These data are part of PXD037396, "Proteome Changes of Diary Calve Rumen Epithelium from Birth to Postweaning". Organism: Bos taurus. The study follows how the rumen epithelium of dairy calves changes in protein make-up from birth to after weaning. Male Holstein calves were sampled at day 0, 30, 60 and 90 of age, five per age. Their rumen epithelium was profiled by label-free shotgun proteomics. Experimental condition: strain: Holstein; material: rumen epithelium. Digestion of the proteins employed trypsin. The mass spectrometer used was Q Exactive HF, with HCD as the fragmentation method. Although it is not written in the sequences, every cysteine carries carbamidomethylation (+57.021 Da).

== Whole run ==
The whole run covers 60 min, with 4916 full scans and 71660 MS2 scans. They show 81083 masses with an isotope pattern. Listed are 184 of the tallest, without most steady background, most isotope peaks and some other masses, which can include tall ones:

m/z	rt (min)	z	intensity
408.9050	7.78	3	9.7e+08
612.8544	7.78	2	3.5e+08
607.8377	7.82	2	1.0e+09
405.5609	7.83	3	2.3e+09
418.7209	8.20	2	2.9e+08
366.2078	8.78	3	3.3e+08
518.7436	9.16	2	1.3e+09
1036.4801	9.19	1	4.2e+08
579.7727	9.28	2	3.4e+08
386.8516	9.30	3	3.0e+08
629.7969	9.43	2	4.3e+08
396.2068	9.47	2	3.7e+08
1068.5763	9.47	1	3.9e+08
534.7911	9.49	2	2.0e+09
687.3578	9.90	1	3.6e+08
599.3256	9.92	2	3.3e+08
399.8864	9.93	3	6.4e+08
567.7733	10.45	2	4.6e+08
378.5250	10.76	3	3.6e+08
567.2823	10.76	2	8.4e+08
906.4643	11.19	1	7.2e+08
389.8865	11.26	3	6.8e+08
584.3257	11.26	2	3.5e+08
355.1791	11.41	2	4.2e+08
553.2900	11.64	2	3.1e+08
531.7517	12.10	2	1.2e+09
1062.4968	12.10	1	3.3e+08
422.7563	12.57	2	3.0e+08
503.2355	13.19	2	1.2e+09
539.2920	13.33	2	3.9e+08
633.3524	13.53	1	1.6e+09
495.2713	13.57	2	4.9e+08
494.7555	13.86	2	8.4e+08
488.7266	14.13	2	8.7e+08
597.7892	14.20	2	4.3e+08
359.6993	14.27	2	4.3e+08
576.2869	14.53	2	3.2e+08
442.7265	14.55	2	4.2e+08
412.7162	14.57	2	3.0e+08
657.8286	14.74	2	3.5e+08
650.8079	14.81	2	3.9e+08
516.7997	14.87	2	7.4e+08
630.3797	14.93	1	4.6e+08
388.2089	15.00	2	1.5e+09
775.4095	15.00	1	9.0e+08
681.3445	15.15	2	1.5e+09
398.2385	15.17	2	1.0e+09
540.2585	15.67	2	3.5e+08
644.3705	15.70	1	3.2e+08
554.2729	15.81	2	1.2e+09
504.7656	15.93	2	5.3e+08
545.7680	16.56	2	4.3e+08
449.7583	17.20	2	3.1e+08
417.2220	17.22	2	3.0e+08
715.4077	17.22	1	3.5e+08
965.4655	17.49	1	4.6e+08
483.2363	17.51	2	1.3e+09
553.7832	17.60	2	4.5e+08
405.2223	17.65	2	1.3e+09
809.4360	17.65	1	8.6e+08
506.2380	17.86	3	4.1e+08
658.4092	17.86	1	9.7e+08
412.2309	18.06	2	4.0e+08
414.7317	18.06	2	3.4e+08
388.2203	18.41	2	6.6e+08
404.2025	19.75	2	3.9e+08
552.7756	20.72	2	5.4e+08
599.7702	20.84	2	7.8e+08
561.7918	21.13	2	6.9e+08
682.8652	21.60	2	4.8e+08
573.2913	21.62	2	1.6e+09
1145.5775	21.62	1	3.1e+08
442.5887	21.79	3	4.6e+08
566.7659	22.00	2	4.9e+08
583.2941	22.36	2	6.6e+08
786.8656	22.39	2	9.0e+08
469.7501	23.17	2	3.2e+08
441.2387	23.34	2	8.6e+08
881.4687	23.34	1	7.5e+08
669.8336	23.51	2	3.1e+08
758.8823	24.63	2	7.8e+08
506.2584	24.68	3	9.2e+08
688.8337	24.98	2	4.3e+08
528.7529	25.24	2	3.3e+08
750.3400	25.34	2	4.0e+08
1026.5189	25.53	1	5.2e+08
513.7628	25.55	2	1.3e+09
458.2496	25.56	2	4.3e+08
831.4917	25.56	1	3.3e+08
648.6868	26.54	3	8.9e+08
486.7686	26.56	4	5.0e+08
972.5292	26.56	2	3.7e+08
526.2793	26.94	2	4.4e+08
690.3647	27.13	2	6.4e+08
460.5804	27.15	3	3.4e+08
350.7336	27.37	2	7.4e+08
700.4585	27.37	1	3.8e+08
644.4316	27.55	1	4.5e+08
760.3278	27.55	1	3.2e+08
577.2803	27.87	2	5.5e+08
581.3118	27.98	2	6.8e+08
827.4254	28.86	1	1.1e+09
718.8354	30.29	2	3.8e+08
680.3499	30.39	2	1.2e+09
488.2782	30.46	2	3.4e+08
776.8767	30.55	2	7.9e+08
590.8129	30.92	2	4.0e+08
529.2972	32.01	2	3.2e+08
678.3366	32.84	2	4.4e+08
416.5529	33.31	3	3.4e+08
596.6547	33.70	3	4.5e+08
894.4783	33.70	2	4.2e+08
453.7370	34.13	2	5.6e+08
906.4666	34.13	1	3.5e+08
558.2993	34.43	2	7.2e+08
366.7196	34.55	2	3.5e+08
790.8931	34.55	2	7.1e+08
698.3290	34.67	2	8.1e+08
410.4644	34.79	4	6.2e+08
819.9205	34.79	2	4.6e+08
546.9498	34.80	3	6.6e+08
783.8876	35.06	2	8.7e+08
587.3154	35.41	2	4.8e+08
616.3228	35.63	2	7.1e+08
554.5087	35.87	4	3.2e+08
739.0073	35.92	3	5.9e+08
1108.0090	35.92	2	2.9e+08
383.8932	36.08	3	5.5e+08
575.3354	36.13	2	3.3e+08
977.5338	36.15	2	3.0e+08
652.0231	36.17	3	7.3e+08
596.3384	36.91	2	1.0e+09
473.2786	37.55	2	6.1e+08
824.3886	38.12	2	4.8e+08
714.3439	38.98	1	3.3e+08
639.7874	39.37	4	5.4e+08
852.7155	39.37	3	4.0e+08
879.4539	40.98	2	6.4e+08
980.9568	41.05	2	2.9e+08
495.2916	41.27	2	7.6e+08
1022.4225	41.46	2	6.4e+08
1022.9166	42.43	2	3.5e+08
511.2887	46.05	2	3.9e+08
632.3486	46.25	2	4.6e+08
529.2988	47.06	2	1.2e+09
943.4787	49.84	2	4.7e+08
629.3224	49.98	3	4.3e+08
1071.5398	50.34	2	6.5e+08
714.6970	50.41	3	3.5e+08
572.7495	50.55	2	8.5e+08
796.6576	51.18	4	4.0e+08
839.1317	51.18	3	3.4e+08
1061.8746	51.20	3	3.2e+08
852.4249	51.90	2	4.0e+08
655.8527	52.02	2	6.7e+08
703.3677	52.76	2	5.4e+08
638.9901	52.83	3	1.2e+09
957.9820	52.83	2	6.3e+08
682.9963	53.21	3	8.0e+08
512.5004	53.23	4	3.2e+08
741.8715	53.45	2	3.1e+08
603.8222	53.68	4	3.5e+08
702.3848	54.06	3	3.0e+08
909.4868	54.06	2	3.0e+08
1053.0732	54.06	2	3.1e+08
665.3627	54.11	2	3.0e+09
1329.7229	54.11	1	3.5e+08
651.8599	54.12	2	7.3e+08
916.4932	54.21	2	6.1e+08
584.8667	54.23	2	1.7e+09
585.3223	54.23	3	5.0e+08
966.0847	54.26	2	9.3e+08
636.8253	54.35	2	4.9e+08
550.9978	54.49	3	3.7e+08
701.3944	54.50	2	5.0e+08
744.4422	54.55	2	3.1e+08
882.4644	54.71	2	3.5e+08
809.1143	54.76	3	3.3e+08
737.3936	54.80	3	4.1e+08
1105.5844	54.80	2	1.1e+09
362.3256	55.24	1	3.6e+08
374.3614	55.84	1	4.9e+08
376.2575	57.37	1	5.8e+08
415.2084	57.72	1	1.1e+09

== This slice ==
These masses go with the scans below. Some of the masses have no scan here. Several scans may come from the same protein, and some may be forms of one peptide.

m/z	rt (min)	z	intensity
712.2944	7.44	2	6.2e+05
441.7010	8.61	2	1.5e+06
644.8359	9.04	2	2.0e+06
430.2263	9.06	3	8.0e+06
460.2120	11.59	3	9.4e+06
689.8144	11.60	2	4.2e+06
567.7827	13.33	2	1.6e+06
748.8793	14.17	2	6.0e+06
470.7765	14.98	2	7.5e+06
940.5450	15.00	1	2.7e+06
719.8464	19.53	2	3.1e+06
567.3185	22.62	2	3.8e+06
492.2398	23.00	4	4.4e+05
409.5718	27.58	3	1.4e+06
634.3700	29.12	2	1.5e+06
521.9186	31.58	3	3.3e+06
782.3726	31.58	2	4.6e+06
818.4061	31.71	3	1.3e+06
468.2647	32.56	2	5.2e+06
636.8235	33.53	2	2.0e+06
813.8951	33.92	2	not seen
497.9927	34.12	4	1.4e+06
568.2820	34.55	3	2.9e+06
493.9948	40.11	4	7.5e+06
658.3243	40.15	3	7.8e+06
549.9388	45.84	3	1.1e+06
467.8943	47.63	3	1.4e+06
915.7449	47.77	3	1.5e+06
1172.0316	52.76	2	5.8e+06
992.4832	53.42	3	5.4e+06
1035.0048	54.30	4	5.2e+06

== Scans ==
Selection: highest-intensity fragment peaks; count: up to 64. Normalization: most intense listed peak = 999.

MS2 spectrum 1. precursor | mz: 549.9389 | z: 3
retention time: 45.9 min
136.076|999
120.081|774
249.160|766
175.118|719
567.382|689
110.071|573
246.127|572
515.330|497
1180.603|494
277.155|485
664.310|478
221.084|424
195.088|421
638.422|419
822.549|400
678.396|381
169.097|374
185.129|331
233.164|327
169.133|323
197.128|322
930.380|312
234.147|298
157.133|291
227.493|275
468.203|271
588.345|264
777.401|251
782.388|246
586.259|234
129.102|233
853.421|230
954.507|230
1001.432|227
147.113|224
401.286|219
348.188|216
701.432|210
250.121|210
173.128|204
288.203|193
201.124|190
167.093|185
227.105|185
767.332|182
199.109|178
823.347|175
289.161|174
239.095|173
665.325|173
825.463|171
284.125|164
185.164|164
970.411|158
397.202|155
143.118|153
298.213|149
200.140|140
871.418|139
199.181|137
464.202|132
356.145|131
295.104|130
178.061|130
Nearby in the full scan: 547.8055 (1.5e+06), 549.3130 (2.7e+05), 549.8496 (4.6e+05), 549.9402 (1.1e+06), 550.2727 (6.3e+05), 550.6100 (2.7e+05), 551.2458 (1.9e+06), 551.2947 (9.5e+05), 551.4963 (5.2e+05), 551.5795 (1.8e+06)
What each peak is: 136.076 immonium Y, 120.081 immonium F, 175.118 y(1), 110.071 immonium H, 246.127 a(2), 515.330 y(4), 1180.603 y(9), 678.396 y(5), 468.203 b(4), 954.507 y(7), 401.286 y(3), 288.203 y(2), 823.347 b(7), 825.463 y(6), 970.411 b(8), 356.145 int. PEE
Sequences that fit:
- CLGHPEEFYNLLR [0.99]
Source protein: Squalene synthase (FDFT1, Q32KR6)

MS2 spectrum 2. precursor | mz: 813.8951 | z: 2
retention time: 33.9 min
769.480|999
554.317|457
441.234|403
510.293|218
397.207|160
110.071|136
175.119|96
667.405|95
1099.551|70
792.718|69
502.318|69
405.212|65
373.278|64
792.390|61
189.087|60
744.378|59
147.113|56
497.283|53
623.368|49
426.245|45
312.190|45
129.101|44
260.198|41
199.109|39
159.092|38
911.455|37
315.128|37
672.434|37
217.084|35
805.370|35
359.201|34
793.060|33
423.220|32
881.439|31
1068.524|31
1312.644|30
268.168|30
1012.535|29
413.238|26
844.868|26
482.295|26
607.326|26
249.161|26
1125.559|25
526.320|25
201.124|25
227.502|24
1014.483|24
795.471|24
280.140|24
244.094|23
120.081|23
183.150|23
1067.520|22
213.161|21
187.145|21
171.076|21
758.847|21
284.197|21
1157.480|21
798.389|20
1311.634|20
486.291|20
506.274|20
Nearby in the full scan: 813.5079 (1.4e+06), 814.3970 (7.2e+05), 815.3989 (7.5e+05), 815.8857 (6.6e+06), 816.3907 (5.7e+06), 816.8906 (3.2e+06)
What each peak is: 175.119 y(1), 1099.551 y(10), 497.283 y(5), 426.245 y(4), 159.092 immonium W, 315.128 b(4), 805.370 p-NH3^2, 1312.644 y(13), 1012.535 y(9)
Sequences that fit:
- GAADGGVSTVWEAPPGR [0.90]
Source protein: La ribonucleoprotein 4B (LARP4B, A0A3Q1LR80)
Likely co-fragmented peptide: SEDGSDCGDADFDWHHTFPSR (3+), giving 359.201 y(3), 506.274 y(4), 744.378 y(6), 881.439 y(7), 1067.520 y(8)

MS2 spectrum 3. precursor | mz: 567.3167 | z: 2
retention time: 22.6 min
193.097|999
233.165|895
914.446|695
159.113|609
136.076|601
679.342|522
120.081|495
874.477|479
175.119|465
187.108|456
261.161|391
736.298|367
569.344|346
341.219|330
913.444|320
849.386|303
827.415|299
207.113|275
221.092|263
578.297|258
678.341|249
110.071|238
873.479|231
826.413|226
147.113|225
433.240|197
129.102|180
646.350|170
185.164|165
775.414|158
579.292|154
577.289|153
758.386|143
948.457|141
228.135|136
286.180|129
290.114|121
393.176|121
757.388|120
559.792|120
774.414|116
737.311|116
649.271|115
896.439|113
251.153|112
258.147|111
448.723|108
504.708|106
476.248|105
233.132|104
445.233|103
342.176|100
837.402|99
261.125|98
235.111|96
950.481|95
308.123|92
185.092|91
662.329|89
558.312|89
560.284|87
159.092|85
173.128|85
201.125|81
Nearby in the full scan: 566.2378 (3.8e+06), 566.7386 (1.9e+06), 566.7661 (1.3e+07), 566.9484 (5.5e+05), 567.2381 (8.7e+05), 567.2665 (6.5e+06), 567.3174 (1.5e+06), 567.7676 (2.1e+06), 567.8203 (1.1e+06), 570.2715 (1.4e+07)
What each peak is: 233.165 a(2), 120.081 immonium F, 261.161 b(2), 341.219 int. IVQ, 873.479 y(8), 147.113 y(1), 433.240 y(4), 129.102 y(1)-H2O, 646.350 y(6), 757.388 y(7)-NH3, 774.414 y(7), 258.147 y(2)-NH3, 342.176 int. VQN, 558.312 p-H2O^2
Sequences that fit:
- FIVQNVSAQK [0.99]
Source protein: Heat shock protein 105 kDa (HSPH1, Q0IIM3)

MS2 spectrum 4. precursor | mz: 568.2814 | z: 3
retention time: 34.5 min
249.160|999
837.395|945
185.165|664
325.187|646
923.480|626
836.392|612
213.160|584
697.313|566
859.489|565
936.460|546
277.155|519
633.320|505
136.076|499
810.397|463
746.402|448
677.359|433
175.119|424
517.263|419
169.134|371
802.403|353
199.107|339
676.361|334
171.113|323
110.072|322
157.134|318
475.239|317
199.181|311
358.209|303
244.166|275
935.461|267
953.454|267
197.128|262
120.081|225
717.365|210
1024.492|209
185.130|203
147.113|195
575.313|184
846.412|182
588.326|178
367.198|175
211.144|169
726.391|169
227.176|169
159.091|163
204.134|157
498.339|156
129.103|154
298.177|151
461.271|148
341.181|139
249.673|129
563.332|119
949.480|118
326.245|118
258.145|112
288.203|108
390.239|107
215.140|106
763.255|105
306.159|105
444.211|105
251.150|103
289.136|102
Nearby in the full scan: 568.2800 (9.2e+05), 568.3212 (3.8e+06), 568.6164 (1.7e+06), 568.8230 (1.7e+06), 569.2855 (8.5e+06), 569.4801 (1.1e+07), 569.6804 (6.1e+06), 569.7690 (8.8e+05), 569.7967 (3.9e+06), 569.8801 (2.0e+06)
What each peak is: 136.076 immonium Y, 175.119 y(1), 110.072 immonium H, 157.134 a(2), 475.239 y(3), 717.365 y(5), 185.130 b(2), 846.412 y(6), 588.326 y(4), 726.391 b(6), 563.332 b(5)
Sequences that fit:
- AIIHQYMEEIYHR [0.99]
Source protein: Squalene synthase (FDFT1, Q32KR6)
Likely co-fragmented peptide: VLLLSQDYGK (2+), giving 147.113 y(1), 204.134 y(2), 213.160 b(2), 326.245 b(3), 367.198 y(3), 697.313 y(6), 810.397 y(7), 923.480 y(8)

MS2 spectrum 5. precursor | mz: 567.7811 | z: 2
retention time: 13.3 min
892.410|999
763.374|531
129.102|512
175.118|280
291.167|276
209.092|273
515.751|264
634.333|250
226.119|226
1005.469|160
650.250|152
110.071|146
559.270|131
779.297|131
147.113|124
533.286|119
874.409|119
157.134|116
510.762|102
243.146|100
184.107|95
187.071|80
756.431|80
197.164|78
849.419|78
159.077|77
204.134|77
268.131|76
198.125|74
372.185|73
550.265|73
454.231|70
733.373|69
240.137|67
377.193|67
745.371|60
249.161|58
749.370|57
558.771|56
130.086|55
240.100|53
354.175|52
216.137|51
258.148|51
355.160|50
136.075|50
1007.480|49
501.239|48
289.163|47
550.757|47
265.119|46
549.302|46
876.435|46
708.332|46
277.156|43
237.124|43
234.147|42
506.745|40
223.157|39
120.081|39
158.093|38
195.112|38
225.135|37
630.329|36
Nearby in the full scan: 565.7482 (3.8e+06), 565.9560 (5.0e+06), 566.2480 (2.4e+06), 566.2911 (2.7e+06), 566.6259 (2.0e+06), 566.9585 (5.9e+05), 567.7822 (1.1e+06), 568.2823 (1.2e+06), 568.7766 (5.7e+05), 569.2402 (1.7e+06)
What each peak is: 892.410 y(8), 763.374 y(7), 175.118 y(1), 634.333 y(6), 226.119 b(2)-NH3, 559.270 p-NH3^2, 533.286 y(5), 874.409 y(8)-H2O, 510.762 y(9)^2, 243.146 b(2), 159.077 int. TG, 372.185 b(3), 377.193 y(3), 745.371 y(7)-H2O, 558.771 p-H2O^2, 354.175 b(3)-H2O, 355.160 b(3)-NH3, 501.239 b(4), 158.093 y(1)-NH3, 225.135 b(2)-H2O
Sequences that fit:
- NKEETGVAMR [0.99]
Source protein: Protein-glutamine gamma-glutamyltransferase 2 (TGM2, P51176)

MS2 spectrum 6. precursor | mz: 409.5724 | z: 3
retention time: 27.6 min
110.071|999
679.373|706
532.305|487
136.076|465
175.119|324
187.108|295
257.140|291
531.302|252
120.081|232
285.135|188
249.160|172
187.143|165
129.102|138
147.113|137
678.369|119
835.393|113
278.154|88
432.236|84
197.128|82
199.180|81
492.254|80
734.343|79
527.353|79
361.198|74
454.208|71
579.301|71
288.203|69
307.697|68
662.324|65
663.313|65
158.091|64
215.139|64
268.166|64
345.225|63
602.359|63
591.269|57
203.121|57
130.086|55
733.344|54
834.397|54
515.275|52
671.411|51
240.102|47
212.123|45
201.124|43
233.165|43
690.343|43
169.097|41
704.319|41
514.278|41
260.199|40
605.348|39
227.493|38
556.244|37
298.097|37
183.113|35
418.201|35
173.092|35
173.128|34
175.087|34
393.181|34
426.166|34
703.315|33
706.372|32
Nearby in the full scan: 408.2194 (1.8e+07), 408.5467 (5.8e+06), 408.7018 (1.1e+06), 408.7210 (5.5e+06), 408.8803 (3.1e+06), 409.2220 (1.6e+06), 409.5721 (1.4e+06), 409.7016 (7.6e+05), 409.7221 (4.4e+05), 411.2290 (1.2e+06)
What each peak is: 187.108 a(2), 129.102 y(1)-H2O, 147.113 y(1), 527.353 y(5), 130.086 y(1)-NH3, 260.199 y(2)
Sequences that fit:
- DVLDEKPAVLK [0.90]
Source protein: NADH:ubiquinone oxidoreductase subunit V3 (NDUFV3, A0A3Q1N7L1)

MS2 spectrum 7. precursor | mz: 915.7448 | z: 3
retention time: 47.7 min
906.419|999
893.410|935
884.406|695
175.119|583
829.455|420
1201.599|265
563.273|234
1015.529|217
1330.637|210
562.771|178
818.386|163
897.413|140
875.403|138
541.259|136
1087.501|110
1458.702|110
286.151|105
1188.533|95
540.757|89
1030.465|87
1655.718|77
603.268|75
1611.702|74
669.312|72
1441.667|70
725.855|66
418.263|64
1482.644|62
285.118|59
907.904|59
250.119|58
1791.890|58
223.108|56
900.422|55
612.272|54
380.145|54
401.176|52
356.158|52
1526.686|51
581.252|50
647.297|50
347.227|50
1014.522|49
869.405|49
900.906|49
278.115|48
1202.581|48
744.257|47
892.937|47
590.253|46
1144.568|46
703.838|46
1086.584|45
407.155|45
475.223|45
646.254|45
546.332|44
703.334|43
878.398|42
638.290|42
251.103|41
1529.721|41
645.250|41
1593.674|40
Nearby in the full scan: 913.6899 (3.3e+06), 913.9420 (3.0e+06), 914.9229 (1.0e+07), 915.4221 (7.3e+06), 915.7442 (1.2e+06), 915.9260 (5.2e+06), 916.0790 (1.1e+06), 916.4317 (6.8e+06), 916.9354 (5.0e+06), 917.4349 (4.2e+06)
What each peak is: 818.386 y(8), 1188.533 y(12), 1030.465 y(10), 250.119 a(2), 278.115 b(2), 407.155 b(3)
Sequences that fit:
- NYEASVDSLTFCAVTGPDPSEEAGTK [0.60]
- other [0.40]
Source protein: Protein-glutamine gamma-glutamyltransferase 2 (TGM2, P51176), if the peptide is right
Likely co-fragmented peptide: GGSTAQEGEWPWQASLK (2+), giving 347.227 y(3), 418.263 y(4), 829.455 y(7), 1015.529 y(8), 1144.568 y(9), 1201.599 y(10), 1330.637 y(11), 1458.702 y(12)

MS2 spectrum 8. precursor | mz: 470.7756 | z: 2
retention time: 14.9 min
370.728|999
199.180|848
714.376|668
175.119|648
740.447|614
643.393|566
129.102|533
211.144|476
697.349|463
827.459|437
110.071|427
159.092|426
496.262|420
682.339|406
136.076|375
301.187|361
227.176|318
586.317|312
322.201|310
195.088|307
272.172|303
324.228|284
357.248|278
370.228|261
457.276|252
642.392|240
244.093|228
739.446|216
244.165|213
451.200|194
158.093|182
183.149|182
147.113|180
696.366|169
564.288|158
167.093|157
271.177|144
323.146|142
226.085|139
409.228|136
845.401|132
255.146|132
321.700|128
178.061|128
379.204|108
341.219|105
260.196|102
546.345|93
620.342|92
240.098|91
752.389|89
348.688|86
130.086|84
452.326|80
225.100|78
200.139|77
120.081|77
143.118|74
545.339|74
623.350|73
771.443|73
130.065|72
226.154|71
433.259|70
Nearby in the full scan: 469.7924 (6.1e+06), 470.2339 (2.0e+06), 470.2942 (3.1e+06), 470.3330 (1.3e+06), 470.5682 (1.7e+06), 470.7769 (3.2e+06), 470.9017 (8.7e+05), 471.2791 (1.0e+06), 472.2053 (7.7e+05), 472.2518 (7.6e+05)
What each peak is: 199.180 a(2), 714.376 y(7), 129.102 y(1)-H2O, 697.349 y(7)-NH3, 827.459 y(8), 301.187 y(3), 227.176 b(2), 586.317 y(6), 457.276 y(5), 244.165 y(2), 147.113 y(1), 696.366 y(7)-H2O, 348.688 y(7)-H2O^2, 130.086 y(1)-NH3, 226.154 y(2)-H2O
Sequences that fit:
- ILQEGVGPK [0.99]
Source protein: Trifunctional enzyme subunit alpha, mitochondrial (HADHA, Q3SZ00)

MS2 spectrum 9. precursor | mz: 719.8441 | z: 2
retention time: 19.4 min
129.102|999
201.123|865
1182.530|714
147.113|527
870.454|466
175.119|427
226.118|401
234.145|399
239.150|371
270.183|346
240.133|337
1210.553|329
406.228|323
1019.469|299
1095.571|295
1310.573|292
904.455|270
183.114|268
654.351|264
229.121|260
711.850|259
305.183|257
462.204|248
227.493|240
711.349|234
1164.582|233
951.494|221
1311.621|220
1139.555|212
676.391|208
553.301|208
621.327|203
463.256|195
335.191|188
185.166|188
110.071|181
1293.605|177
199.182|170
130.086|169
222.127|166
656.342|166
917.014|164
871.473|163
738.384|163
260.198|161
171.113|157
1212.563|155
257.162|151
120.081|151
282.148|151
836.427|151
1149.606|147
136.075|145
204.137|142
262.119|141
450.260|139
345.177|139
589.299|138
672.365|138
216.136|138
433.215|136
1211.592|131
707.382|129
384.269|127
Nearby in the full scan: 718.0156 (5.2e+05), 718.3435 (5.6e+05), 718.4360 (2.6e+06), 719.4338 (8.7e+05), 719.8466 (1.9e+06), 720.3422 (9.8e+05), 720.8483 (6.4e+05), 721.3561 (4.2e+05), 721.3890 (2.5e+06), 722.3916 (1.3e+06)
What each peak is: 129.102 y(1)-H2O, 1182.530 y(10), 147.113 y(1), 234.145 y(2), 239.150 b(2)-H2O, 240.133 b(2)-NH3, 406.228 y(4), 1019.469 y(9), 1310.573 y(11), 904.455 y(8), 654.351 y(6), 305.183 y(3), 553.301 y(5), 130.086 y(1)-NH3, 257.162 b(2), 120.081 immonium F, 136.075 immonium Y, 216.136 y(2)-H2O
Sequences that fit:
- KQYDSYTFTASK [0.99]
Source protein: Transmembrane emp24 domain-containing protein 7 (TMED7, A4IFT6)

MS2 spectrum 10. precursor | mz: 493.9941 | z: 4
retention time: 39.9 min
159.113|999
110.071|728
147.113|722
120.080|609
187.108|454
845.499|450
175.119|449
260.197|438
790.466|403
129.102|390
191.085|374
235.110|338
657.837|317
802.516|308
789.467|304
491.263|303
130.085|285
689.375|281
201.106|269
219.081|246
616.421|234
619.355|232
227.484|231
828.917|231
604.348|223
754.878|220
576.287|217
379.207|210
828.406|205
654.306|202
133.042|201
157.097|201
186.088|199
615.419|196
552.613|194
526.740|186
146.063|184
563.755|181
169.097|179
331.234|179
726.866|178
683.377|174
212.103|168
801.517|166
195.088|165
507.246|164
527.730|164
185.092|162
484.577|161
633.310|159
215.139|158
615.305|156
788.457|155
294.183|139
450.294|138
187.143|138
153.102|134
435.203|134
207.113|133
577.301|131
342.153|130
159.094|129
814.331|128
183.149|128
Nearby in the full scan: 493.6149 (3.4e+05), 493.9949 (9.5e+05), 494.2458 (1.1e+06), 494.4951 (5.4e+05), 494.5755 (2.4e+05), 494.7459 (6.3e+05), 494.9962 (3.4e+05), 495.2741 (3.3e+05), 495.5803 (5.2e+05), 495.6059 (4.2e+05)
What each peak is: 110.071 immonium H, 147.113 y(1), 120.080 immonium F, 845.499 y(8), 260.197 y(2), 129.102 y(1)-H2O, 191.085 a(2), 657.837 y(13)^2, 491.263 y(4), 130.085 y(1)-NH3, 219.081 b(2), 604.348 y(5), 754.878 y(15)^2, 379.207 int. HGAL, 828.406 y(16)^2, 133.042 immonium C(cam), 552.613 y(16)^3, 331.234 y(3), 484.577 y(14)^3, 788.457 y(7), 342.153 int. FGH
Sequences that fit:
- MSVFGHSMGGHGALICALK [0.99]
Source protein: S-formylglutathione hydrolase (ESD, Q08E20)

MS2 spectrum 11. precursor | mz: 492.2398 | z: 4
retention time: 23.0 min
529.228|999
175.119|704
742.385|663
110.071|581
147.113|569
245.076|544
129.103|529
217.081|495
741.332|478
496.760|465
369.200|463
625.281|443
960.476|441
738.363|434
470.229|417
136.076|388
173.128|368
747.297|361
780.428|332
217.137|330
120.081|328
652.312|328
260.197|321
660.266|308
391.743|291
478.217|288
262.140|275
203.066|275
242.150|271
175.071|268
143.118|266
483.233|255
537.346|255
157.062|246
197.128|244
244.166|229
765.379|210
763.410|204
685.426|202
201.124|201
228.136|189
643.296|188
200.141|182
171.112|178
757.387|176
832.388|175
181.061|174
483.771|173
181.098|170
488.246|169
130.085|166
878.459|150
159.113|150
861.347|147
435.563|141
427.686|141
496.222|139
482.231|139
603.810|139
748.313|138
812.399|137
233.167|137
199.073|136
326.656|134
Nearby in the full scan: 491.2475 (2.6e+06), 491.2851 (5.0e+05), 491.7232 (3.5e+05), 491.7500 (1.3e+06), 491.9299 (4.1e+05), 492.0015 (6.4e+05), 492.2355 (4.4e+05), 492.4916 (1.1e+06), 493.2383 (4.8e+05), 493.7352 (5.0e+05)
What each peak is: 529.228 y(4), 175.119 y(1), 110.071 immonium H, 496.760 b(9)^2, 369.200 y(3), 747.297 y(6), 652.312 b(6), 660.266 y(5), 765.379 b(7), 488.246 b(9)-NH3^2, 878.459 b(8), 861.347 y(7), 326.656 b(6)^2
Sequences that fit:
- KVDDGHIININSMCGHR [0.99]
Source protein: Dehydrogenase/reductase SDR family member 11 (DHRS11, Q3ZBV9)

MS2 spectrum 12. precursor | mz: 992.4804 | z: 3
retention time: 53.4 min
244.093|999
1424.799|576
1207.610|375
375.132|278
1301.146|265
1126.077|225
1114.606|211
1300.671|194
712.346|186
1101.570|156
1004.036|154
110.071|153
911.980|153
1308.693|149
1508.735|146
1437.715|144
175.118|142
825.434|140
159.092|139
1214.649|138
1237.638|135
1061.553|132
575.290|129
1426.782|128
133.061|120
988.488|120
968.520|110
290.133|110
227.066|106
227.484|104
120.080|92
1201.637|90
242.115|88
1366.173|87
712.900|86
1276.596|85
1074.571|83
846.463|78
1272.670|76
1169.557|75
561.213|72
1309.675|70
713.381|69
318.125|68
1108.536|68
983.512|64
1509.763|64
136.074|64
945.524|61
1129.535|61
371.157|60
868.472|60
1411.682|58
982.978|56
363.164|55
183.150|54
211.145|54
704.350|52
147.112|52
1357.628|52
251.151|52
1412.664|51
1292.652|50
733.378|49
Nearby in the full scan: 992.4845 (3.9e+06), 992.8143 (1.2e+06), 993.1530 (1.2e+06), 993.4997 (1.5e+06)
What each peak is: 244.093 b(2), 1424.799 y(13), 1207.610 y(22)^2, 375.132 b(3), 1126.077 y(21)^2, 712.346 y(7), 1101.570 y(10), 1004.036 y(19)^2, 110.071 immonium H, 911.980 y(17)^2, 175.118 y(1), 825.434 y(8), 159.092 immonium W, 1214.649 y(11), 1061.553 y(20)^2, 575.290 y(6), 988.488 y(9), 968.520 y(18)^2, 290.133 int. MW-CO, 227.066 b(2)-NH3, 1366.173 y(24)^2, 712.900 y(13)^2, 561.213 b(4), 318.125 int. MW, 136.074 immonium Y, 868.472 y(16)^2, 183.150 int. PI-CO, 211.145 int. PI, 251.151 int. LH
Sequences that fit:
- DQMWYEDALSSSHPIILYLHGNAGTR picked at isotope +1 [0.99]
Source protein: Lysophosphatidylserine lipase ABHD12 (ABHD12, Q08DW9)

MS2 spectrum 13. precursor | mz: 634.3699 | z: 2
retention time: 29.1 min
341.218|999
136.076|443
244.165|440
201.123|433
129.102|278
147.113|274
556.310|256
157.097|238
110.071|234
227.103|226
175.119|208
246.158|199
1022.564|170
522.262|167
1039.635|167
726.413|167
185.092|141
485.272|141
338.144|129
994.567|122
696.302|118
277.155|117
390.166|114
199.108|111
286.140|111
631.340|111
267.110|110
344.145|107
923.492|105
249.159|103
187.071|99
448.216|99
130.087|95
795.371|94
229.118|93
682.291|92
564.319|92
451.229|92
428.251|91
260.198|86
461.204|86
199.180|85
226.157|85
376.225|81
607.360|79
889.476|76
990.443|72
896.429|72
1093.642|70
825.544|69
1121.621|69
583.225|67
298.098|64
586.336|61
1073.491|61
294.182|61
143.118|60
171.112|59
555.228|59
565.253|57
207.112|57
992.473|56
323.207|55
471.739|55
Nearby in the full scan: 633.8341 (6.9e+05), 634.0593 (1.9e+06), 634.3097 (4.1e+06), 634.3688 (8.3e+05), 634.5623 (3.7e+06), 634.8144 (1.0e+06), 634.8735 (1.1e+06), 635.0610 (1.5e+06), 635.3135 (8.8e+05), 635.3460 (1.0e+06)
What each peak is: 201.123 a(2), 129.102 y(1)-H2O, 147.113 y(1), 1022.564 b(9), 1039.635 y(9), 994.567 a(9), 344.145 b(3), 923.492 b(8), 130.087 y(1)-NH3, 229.118 b(2), 1093.642 a(10), 825.544 y(7), 1121.621 b(10)
Sequences that fit:
- DIDVIRPNVVK [0.99]
Source protein: Small ribosomal subunit protein bS6m (MRPS6, P82931)

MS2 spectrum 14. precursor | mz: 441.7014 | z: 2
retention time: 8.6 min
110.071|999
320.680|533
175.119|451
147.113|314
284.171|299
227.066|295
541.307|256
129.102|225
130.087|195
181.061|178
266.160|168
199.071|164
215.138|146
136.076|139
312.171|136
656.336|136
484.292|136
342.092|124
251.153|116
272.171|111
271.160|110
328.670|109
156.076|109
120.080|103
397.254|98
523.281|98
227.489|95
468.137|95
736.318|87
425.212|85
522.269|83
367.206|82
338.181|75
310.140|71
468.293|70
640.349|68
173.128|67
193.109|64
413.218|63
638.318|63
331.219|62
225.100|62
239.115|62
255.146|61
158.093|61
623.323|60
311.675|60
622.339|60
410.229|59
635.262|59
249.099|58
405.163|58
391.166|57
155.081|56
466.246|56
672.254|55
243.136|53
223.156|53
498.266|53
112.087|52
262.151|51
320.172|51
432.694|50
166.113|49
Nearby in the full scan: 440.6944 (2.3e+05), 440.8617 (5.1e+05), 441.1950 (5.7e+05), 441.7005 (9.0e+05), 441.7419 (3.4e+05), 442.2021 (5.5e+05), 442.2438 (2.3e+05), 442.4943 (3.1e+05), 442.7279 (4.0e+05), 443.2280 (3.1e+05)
What each peak is: 110.071 immonium H, 147.113 y(1), 284.171 y(2), 227.066 b(2), 541.307 y(5), 129.102 y(1)-H2O, 130.087 y(1)-NH3, 266.160 y(2)-H2O, 199.071 a(2), 656.336 y(6), 484.292 y(4), 342.092 b(3), 271.160 y(5)^2, 328.670 y(6)^2, 397.254 y(3), 468.137 b(5)-H2O, 338.181 int. SLH, 638.318 y(6)-H2O, 262.151 y(5)-H2O^2, 320.172 int. SLH-H2O, 432.694 p-H2O^2
Sequences that fit:
- [-17.0265]-QDDGSLHK [0.99]
Source protein: Protein-glutamine gamma-glutamyltransferase 2 (TGM2, P51176)

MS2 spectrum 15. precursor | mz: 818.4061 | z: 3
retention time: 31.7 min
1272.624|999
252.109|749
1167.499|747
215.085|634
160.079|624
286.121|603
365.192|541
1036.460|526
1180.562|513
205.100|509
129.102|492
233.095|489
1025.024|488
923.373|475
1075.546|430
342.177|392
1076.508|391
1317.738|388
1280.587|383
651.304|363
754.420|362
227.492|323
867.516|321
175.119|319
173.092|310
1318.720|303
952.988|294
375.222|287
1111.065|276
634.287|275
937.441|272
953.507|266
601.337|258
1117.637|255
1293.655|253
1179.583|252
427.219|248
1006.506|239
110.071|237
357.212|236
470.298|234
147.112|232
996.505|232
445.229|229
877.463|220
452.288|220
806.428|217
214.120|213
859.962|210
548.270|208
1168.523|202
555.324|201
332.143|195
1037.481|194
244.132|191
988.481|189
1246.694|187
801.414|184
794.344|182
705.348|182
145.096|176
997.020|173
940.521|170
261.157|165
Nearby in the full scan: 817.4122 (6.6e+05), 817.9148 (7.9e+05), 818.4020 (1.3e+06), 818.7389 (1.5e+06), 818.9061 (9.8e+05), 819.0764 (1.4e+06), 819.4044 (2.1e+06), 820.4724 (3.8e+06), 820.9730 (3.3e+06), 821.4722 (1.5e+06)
What each peak is: 215.085 b(2)-H2O, 286.121 b(3)-H2O, 205.100 a(2), 129.102 y(1)-H2O, 233.095 b(2), 1025.024 y(20)^2, 1075.546 y(21)^2, 1317.738 y(12), 754.420 y(7), 867.516 y(8), 952.988 y(18)^2, 1111.065 y(22)^2, 1117.637 y(10), 110.071 immonium H, 147.112 y(1), 996.505 y(19)^2, 859.962 y(16)^2, 555.324 y(5), 1246.694 y(11)
Sequences that fit:
- MTATGSGENSTVAEHLIAQHSAIK [0.99]
Source protein: COP9 signalosome complex subunit 6 (COPS6, A6QQ21)

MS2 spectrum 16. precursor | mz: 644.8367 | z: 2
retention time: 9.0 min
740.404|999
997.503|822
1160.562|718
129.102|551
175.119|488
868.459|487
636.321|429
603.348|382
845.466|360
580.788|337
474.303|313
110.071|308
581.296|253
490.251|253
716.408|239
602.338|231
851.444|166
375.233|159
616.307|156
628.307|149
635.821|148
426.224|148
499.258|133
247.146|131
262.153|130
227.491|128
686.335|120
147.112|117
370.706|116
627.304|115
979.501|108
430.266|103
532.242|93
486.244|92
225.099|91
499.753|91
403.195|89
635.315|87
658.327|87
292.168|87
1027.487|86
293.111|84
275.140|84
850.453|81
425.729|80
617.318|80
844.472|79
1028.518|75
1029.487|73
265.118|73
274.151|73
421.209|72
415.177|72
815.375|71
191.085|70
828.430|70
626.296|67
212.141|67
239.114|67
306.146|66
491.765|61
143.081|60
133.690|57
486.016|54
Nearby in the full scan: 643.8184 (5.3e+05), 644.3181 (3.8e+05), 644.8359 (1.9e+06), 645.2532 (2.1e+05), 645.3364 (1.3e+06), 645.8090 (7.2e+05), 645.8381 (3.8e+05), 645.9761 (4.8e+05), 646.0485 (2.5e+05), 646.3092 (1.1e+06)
What each peak is: 740.404 y(6), 997.503 y(8), 1160.562 y(9), 175.119 y(1), 868.459 y(7), 636.321 p-NH3^2, 603.348 y(5), 580.788 y(9)^2, 474.303 y(4), 110.071 immonium H, 490.251 y(8)-H2O^2, 851.444 y(7)-NH3, 375.233 y(3), 635.821 p-H2O^2, 426.224 y(7)-NH3^2, 499.258 y(8)^2, 262.153 y(2), 686.335 b(5), 370.706 y(6)^2, 979.501 y(8)-H2O, 532.242 b(4)-NH3, 403.195 b(3)-H2O, 658.327 a(5), 292.168 b(2), 293.111 int. YE, 275.140 b(2)-NH3, 850.453 y(7)-H2O, 425.729 y(7)-H2O^2, 265.118 int. YE-CO, 274.151 b(2)-H2O, 421.209 b(3), 815.375 b(6)
Sequences that fit:
- KYEQHEVLSR [0.99]
Source protein: Drebrin-like protein (DBNL, A6H7G2)

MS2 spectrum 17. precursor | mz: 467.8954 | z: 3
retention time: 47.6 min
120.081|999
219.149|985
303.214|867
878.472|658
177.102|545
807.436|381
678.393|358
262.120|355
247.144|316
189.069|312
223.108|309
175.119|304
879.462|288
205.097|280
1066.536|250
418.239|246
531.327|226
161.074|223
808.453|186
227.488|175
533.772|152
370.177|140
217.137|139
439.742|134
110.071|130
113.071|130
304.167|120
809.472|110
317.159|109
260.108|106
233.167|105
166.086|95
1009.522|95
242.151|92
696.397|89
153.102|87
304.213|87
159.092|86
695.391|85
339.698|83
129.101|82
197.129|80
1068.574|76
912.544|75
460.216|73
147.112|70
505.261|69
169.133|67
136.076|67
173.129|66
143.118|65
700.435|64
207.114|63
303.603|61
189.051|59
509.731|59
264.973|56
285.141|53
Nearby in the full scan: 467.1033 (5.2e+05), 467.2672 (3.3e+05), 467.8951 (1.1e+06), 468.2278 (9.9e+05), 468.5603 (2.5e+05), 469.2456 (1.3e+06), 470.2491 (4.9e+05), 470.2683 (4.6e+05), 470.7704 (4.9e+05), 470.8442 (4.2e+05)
What each peak is: 120.081 immonium F, 303.214 y(2), 878.472 y(7), 177.102 int. GF-CO, 807.436 y(6), 678.393 y(5), 262.120 int. GFG, 189.069 b(2), 175.119 y(1), 205.097 int. GF, 1066.536 y(9), 418.239 y(3), 531.327 y(4), 161.074 a(2), 533.772 y(9)^2, 439.742 y(7)^2, 260.108 int. GMA, 1009.522 y(8), 339.698 y(5)^2, 505.261 y(8)^2
Sequences that fit:
- MGFGMAEFLDKR [0.99]
Source protein: Squalene synthase (FDFT1, Q32KR6)

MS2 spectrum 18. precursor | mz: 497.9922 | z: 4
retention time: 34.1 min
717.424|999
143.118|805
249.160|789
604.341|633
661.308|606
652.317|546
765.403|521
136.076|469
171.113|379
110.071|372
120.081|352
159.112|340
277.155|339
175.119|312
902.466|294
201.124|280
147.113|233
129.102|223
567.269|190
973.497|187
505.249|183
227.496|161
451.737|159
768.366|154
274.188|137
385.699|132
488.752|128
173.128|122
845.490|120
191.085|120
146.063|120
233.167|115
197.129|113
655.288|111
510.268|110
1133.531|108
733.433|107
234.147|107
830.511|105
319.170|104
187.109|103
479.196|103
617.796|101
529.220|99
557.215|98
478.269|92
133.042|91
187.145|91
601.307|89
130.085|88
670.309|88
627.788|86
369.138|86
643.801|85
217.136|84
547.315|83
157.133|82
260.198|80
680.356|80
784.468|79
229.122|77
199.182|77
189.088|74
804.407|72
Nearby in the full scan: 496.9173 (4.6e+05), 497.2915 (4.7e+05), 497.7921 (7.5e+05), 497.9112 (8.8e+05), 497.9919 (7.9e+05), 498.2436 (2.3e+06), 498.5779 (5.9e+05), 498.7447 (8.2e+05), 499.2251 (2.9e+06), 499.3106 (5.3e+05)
Against scan 10, this peptide measures about 15.99 Da heavier. The peaks in common include scan 10's y(1), y(2), y(5) and y(8).
What each peak is: 717.424 y(6), 604.341 y(5), 110.071 immonium H, 120.081 immonium F, 147.113 y(1), 129.102 y(1)-H2O, 845.490 y(8), 191.085 a(2), 133.042 immonium C(cam), 130.085 y(1)-NH3, 260.198 y(2)
Sequences that fit:
- MSVFGHSM[+15.9949]GGHGALICALK [0.55]
- M[+15.9949]SVFGHSMGGHGALICALK [0.35]
These differ only in where the modification sits.
Source protein: S-formylglutathione hydrolase (ESD, Q08E20)
Likely co-fragmented peptide: AVSTCAHLFWSGR (3+), giving 171.113 b(2), 175.119 y(1), 319.170 y(3), 505.249 y(4), 652.317 y(5), 765.403 y(6), 902.466 y(7), 973.497 y(8), 1133.531 y(9)

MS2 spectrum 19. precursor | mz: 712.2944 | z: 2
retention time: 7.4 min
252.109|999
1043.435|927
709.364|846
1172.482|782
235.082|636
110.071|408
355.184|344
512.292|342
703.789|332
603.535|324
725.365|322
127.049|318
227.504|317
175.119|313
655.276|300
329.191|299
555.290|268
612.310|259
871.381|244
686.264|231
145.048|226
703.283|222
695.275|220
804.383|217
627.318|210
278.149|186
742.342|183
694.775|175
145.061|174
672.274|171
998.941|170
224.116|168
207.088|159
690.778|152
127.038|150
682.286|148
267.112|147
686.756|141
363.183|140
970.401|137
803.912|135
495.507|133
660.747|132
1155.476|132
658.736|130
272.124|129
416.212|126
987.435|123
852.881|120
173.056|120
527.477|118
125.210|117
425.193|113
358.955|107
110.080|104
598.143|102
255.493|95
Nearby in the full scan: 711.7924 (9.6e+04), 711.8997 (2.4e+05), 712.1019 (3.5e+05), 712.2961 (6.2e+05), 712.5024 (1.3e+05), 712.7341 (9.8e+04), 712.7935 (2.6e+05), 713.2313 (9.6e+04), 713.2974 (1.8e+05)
What each peak is: 252.109 b(2), 1043.435 y(9), 1172.482 y(10), 235.082 b(2)-NH3, 110.071 immonium H, 512.292 y(4), 703.789 p-NH3^2, 175.119 y(1), 655.276 y(11)^2, 871.381 y(7), 703.283 p-H2O^2, 627.318 y(5), 742.342 y(6), 145.061 int. GD-CO, 224.116 a(2), 1155.476 y(10)-NH3, 173.056 int. GD
Sequences that fit:
- NHEGDEDDSHIR [0.99]
Source protein: E3 ubiquitin-protein ligase CHIP (STUB1, E1B7G3)

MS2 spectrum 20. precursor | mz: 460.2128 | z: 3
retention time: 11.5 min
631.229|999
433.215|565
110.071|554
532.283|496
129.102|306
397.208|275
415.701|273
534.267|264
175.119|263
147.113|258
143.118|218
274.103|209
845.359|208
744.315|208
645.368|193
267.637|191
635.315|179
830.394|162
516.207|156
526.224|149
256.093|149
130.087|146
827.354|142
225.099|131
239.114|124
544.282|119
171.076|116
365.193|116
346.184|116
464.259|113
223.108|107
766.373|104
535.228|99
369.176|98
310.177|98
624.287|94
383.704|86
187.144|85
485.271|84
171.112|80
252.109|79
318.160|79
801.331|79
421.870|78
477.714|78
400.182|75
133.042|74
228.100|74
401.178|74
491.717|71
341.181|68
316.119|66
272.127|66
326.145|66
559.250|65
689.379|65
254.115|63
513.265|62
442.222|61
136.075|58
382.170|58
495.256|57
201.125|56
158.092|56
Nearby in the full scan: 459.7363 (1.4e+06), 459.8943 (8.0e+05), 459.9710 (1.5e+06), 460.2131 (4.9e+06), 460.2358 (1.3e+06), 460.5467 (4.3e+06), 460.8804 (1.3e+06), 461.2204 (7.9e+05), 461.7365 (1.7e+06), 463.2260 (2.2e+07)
What each peak is: 631.229 b(5), 110.071 immonium H, 129.102 y(1)-H2O, 397.208 y(3), 534.267 y(4), 147.113 y(1), 845.359 b(7), 744.315 b(6), 267.637 y(4)^2, 635.315 y(5), 516.207 b(4), 526.224 b(9)-H2O^2, 130.087 y(1)-NH3, 827.354 b(7)-H2O, 225.099 int. HS, 239.114 int. TH, 535.228 b(9)^2, 310.177 y(2), 318.160 y(5)^2, 421.870 y(10)^3, 401.178 int. DRE, 491.717 b(8)^2, 316.119 b(5)^2, 326.145 int. THS, 136.075 immonium Y
Sequences that fit:
- DDREDITHSYK [0.99]
Source protein: Protein-glutamine gamma-glutamyltransferase 2 (TGM2, P51176)

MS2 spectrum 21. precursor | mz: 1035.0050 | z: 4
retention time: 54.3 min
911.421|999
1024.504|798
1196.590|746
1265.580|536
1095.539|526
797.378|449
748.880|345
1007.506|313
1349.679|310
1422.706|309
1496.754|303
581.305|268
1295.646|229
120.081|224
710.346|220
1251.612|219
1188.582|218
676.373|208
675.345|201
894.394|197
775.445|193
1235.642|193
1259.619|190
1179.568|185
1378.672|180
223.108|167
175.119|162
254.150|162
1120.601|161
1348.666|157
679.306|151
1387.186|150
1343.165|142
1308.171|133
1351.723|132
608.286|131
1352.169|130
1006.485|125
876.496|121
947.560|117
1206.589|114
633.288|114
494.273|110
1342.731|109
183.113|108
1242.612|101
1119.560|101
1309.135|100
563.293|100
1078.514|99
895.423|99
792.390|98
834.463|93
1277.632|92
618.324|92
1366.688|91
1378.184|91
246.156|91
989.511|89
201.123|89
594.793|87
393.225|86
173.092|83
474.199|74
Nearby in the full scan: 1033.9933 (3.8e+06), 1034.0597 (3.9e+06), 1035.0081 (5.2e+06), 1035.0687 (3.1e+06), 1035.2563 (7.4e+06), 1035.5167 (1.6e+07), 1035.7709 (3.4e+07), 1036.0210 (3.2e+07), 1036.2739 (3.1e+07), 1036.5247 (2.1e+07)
What each peak is: 1265.580 y(11), 1422.706 b(13)-H2O, 1295.646 b(12)-NH3, 120.081 immonium F, 1259.619 b(23)^2, 1378.672 y(12), 223.108 a(2), 679.306 y(6), 633.288 y(11)^2, 792.390 y(7)
Sequences that fit:
- SYPGPQLDILIDQGKEDEFLSDGQLLPDNFIAACTEK [0.60]
- other [0.40]
Source protein: S-formylglutathione hydrolase (ESD, Q08E20), if the peptide is right

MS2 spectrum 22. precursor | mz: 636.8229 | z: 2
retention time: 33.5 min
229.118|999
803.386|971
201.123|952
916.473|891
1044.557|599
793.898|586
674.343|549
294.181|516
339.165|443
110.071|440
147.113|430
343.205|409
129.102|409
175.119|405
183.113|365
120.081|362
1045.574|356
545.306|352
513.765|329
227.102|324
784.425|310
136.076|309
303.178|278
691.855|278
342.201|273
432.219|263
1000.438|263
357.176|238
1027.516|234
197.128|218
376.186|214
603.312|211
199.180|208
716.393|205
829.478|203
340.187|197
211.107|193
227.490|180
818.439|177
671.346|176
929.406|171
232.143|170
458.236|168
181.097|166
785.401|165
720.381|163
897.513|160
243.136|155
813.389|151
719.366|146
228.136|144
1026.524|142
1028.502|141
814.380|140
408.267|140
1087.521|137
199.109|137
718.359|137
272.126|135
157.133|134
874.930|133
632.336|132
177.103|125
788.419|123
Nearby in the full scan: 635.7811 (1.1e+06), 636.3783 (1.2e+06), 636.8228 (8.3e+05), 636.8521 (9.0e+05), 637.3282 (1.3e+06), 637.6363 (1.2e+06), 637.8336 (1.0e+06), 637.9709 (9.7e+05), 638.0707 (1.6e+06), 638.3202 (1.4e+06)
What each peak is: 229.118 b(2), 803.386 y(7), 201.123 a(2), 916.473 y(8), 674.343 y(6), 339.165 b(3)-H2O, 175.119 y(1), 545.306 y(5), 513.765 y(9)-H2O^2, 303.178 y(3), 432.219 y(4), 357.176 b(3), 1027.516 y(9)-NH3, 211.107 b(2)-H2O, 232.143 y(2), 1026.524 y(9)-H2O
Sequences that fit:
- EVQLEELEAGR [0.99]
Source protein: Galactokinase (GALK1, A6H768)

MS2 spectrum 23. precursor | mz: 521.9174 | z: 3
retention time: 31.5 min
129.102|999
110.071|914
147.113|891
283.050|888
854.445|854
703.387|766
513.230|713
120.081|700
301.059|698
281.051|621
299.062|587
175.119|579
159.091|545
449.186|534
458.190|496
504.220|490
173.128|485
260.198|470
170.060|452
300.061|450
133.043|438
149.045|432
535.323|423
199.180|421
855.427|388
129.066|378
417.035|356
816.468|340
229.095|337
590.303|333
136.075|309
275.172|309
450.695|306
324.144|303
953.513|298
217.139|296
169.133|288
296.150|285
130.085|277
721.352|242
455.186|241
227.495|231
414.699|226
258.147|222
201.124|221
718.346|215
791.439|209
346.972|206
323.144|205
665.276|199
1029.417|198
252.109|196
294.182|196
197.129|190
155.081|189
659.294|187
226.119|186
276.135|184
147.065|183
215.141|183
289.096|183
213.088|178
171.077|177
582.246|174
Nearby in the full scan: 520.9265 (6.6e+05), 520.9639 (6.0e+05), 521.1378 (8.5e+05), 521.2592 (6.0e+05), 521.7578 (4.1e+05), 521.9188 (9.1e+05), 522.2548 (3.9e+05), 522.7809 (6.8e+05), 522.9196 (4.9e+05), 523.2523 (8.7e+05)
What each peak is: 129.102 y(1)-H2O, 110.071 immonium H, 147.113 y(1), 854.445 y(8), 120.081 immonium F, 260.198 y(2), 133.043 immonium C(cam), 535.323 y(5), 129.066 b(2), 953.513 y(9), 130.085 y(1)-NH3, 718.346 y(13)^2, 323.144 int. ANH, 1029.417 b(10), 276.135 int. AGF, 289.096 b(3)
Sequences that fit:
- GACANHVSTMAGFLK [0.99]
Source protein: Drebrin-like protein (DBNL, A6H7G2)

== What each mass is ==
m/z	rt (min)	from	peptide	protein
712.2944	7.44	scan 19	NHEGDEDDSHIR	STUB1
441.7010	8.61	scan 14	[-17.0265]-QDDGSLHK	TGM2
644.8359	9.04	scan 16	KYEQHEVLSR	DBNL
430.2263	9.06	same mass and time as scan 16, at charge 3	KYEQHEVLSR	DBNL
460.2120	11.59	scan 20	DDREDITHSYK	TGM2
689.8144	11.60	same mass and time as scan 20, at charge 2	DDREDITHSYK	TGM2
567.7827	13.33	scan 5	NKEETGVAMR	TGM2
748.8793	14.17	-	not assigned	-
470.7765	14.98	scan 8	ILQEGVGPK	HADHA
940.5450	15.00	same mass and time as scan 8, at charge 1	ILQEGVGPK	HADHA
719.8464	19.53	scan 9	KQYDSYTFTASK	TMED7
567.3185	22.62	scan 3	FIVQNVSAQK	HSPH1
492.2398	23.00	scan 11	KVDDGHIININSMCGHR	DHRS11
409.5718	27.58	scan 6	DVLDEKPAVLK	NDUFV3
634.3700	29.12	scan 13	DIDVIRPNVVK	MRPS6
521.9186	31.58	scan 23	GACANHVSTMAGFLK	DBNL
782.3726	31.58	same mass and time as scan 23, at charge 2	GACANHVSTMAGFLK	DBNL
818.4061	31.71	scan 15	MTATGSGENSTVAEHLIAQHSAIK	COPS6
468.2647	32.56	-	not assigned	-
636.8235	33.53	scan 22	EVQLEELEAGR	GALK1
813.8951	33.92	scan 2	GAADGGVSTVWEAPPGR	LARP4B
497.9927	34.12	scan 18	MSVFGHSM[+15.9949]GGHGALICALK (site uncertain)	ESD
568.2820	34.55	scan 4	AIIHQYMEEIYHR	FDFT1
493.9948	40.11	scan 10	MSVFGHSMGGHGALICALK	ESD
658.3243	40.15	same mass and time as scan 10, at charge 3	MSVFGHSMGGHGALICALK	ESD
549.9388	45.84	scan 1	CLGHPEEFYNLLR	FDFT1
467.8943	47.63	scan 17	MGFGMAEFLDKR	FDFT1
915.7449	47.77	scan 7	NYEASVDSLTFCAVTGPDPSEEAGTK (uncertain)	TGM2, if the peptide is right
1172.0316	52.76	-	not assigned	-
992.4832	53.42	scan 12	DQMWYEDALSSSHPIILYLHGNAGTR picked at isotope +1	ABHD12
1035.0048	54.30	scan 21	SYPGPQLDILIDQGKEDEFLSDGQLLPDNFIAACTEK (uncertain)	ESD, if the peptide is right

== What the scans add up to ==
- Scans 1, 4 and 17: 3 peptides of Squalene synthase (FDFT1, Q32KR6). These scans cover residues 6-18, 150-161 and 336-348 of its 417 residues.
- Scans 5, 14 and 20: 3 peptides of Protein-glutamine gamma-glutamyltransferase 2 (TGM2, P51176). These scans cover residues 407-414, 434-444 and 467-476 of its 687 residues. Scan 7 may belong here too.
- Scans 16 and 23: 2 peptides of Drebrin-like protein (DBNL, A6H7G2). These scans cover residues 95-109 and 236-245 of its 423 residues.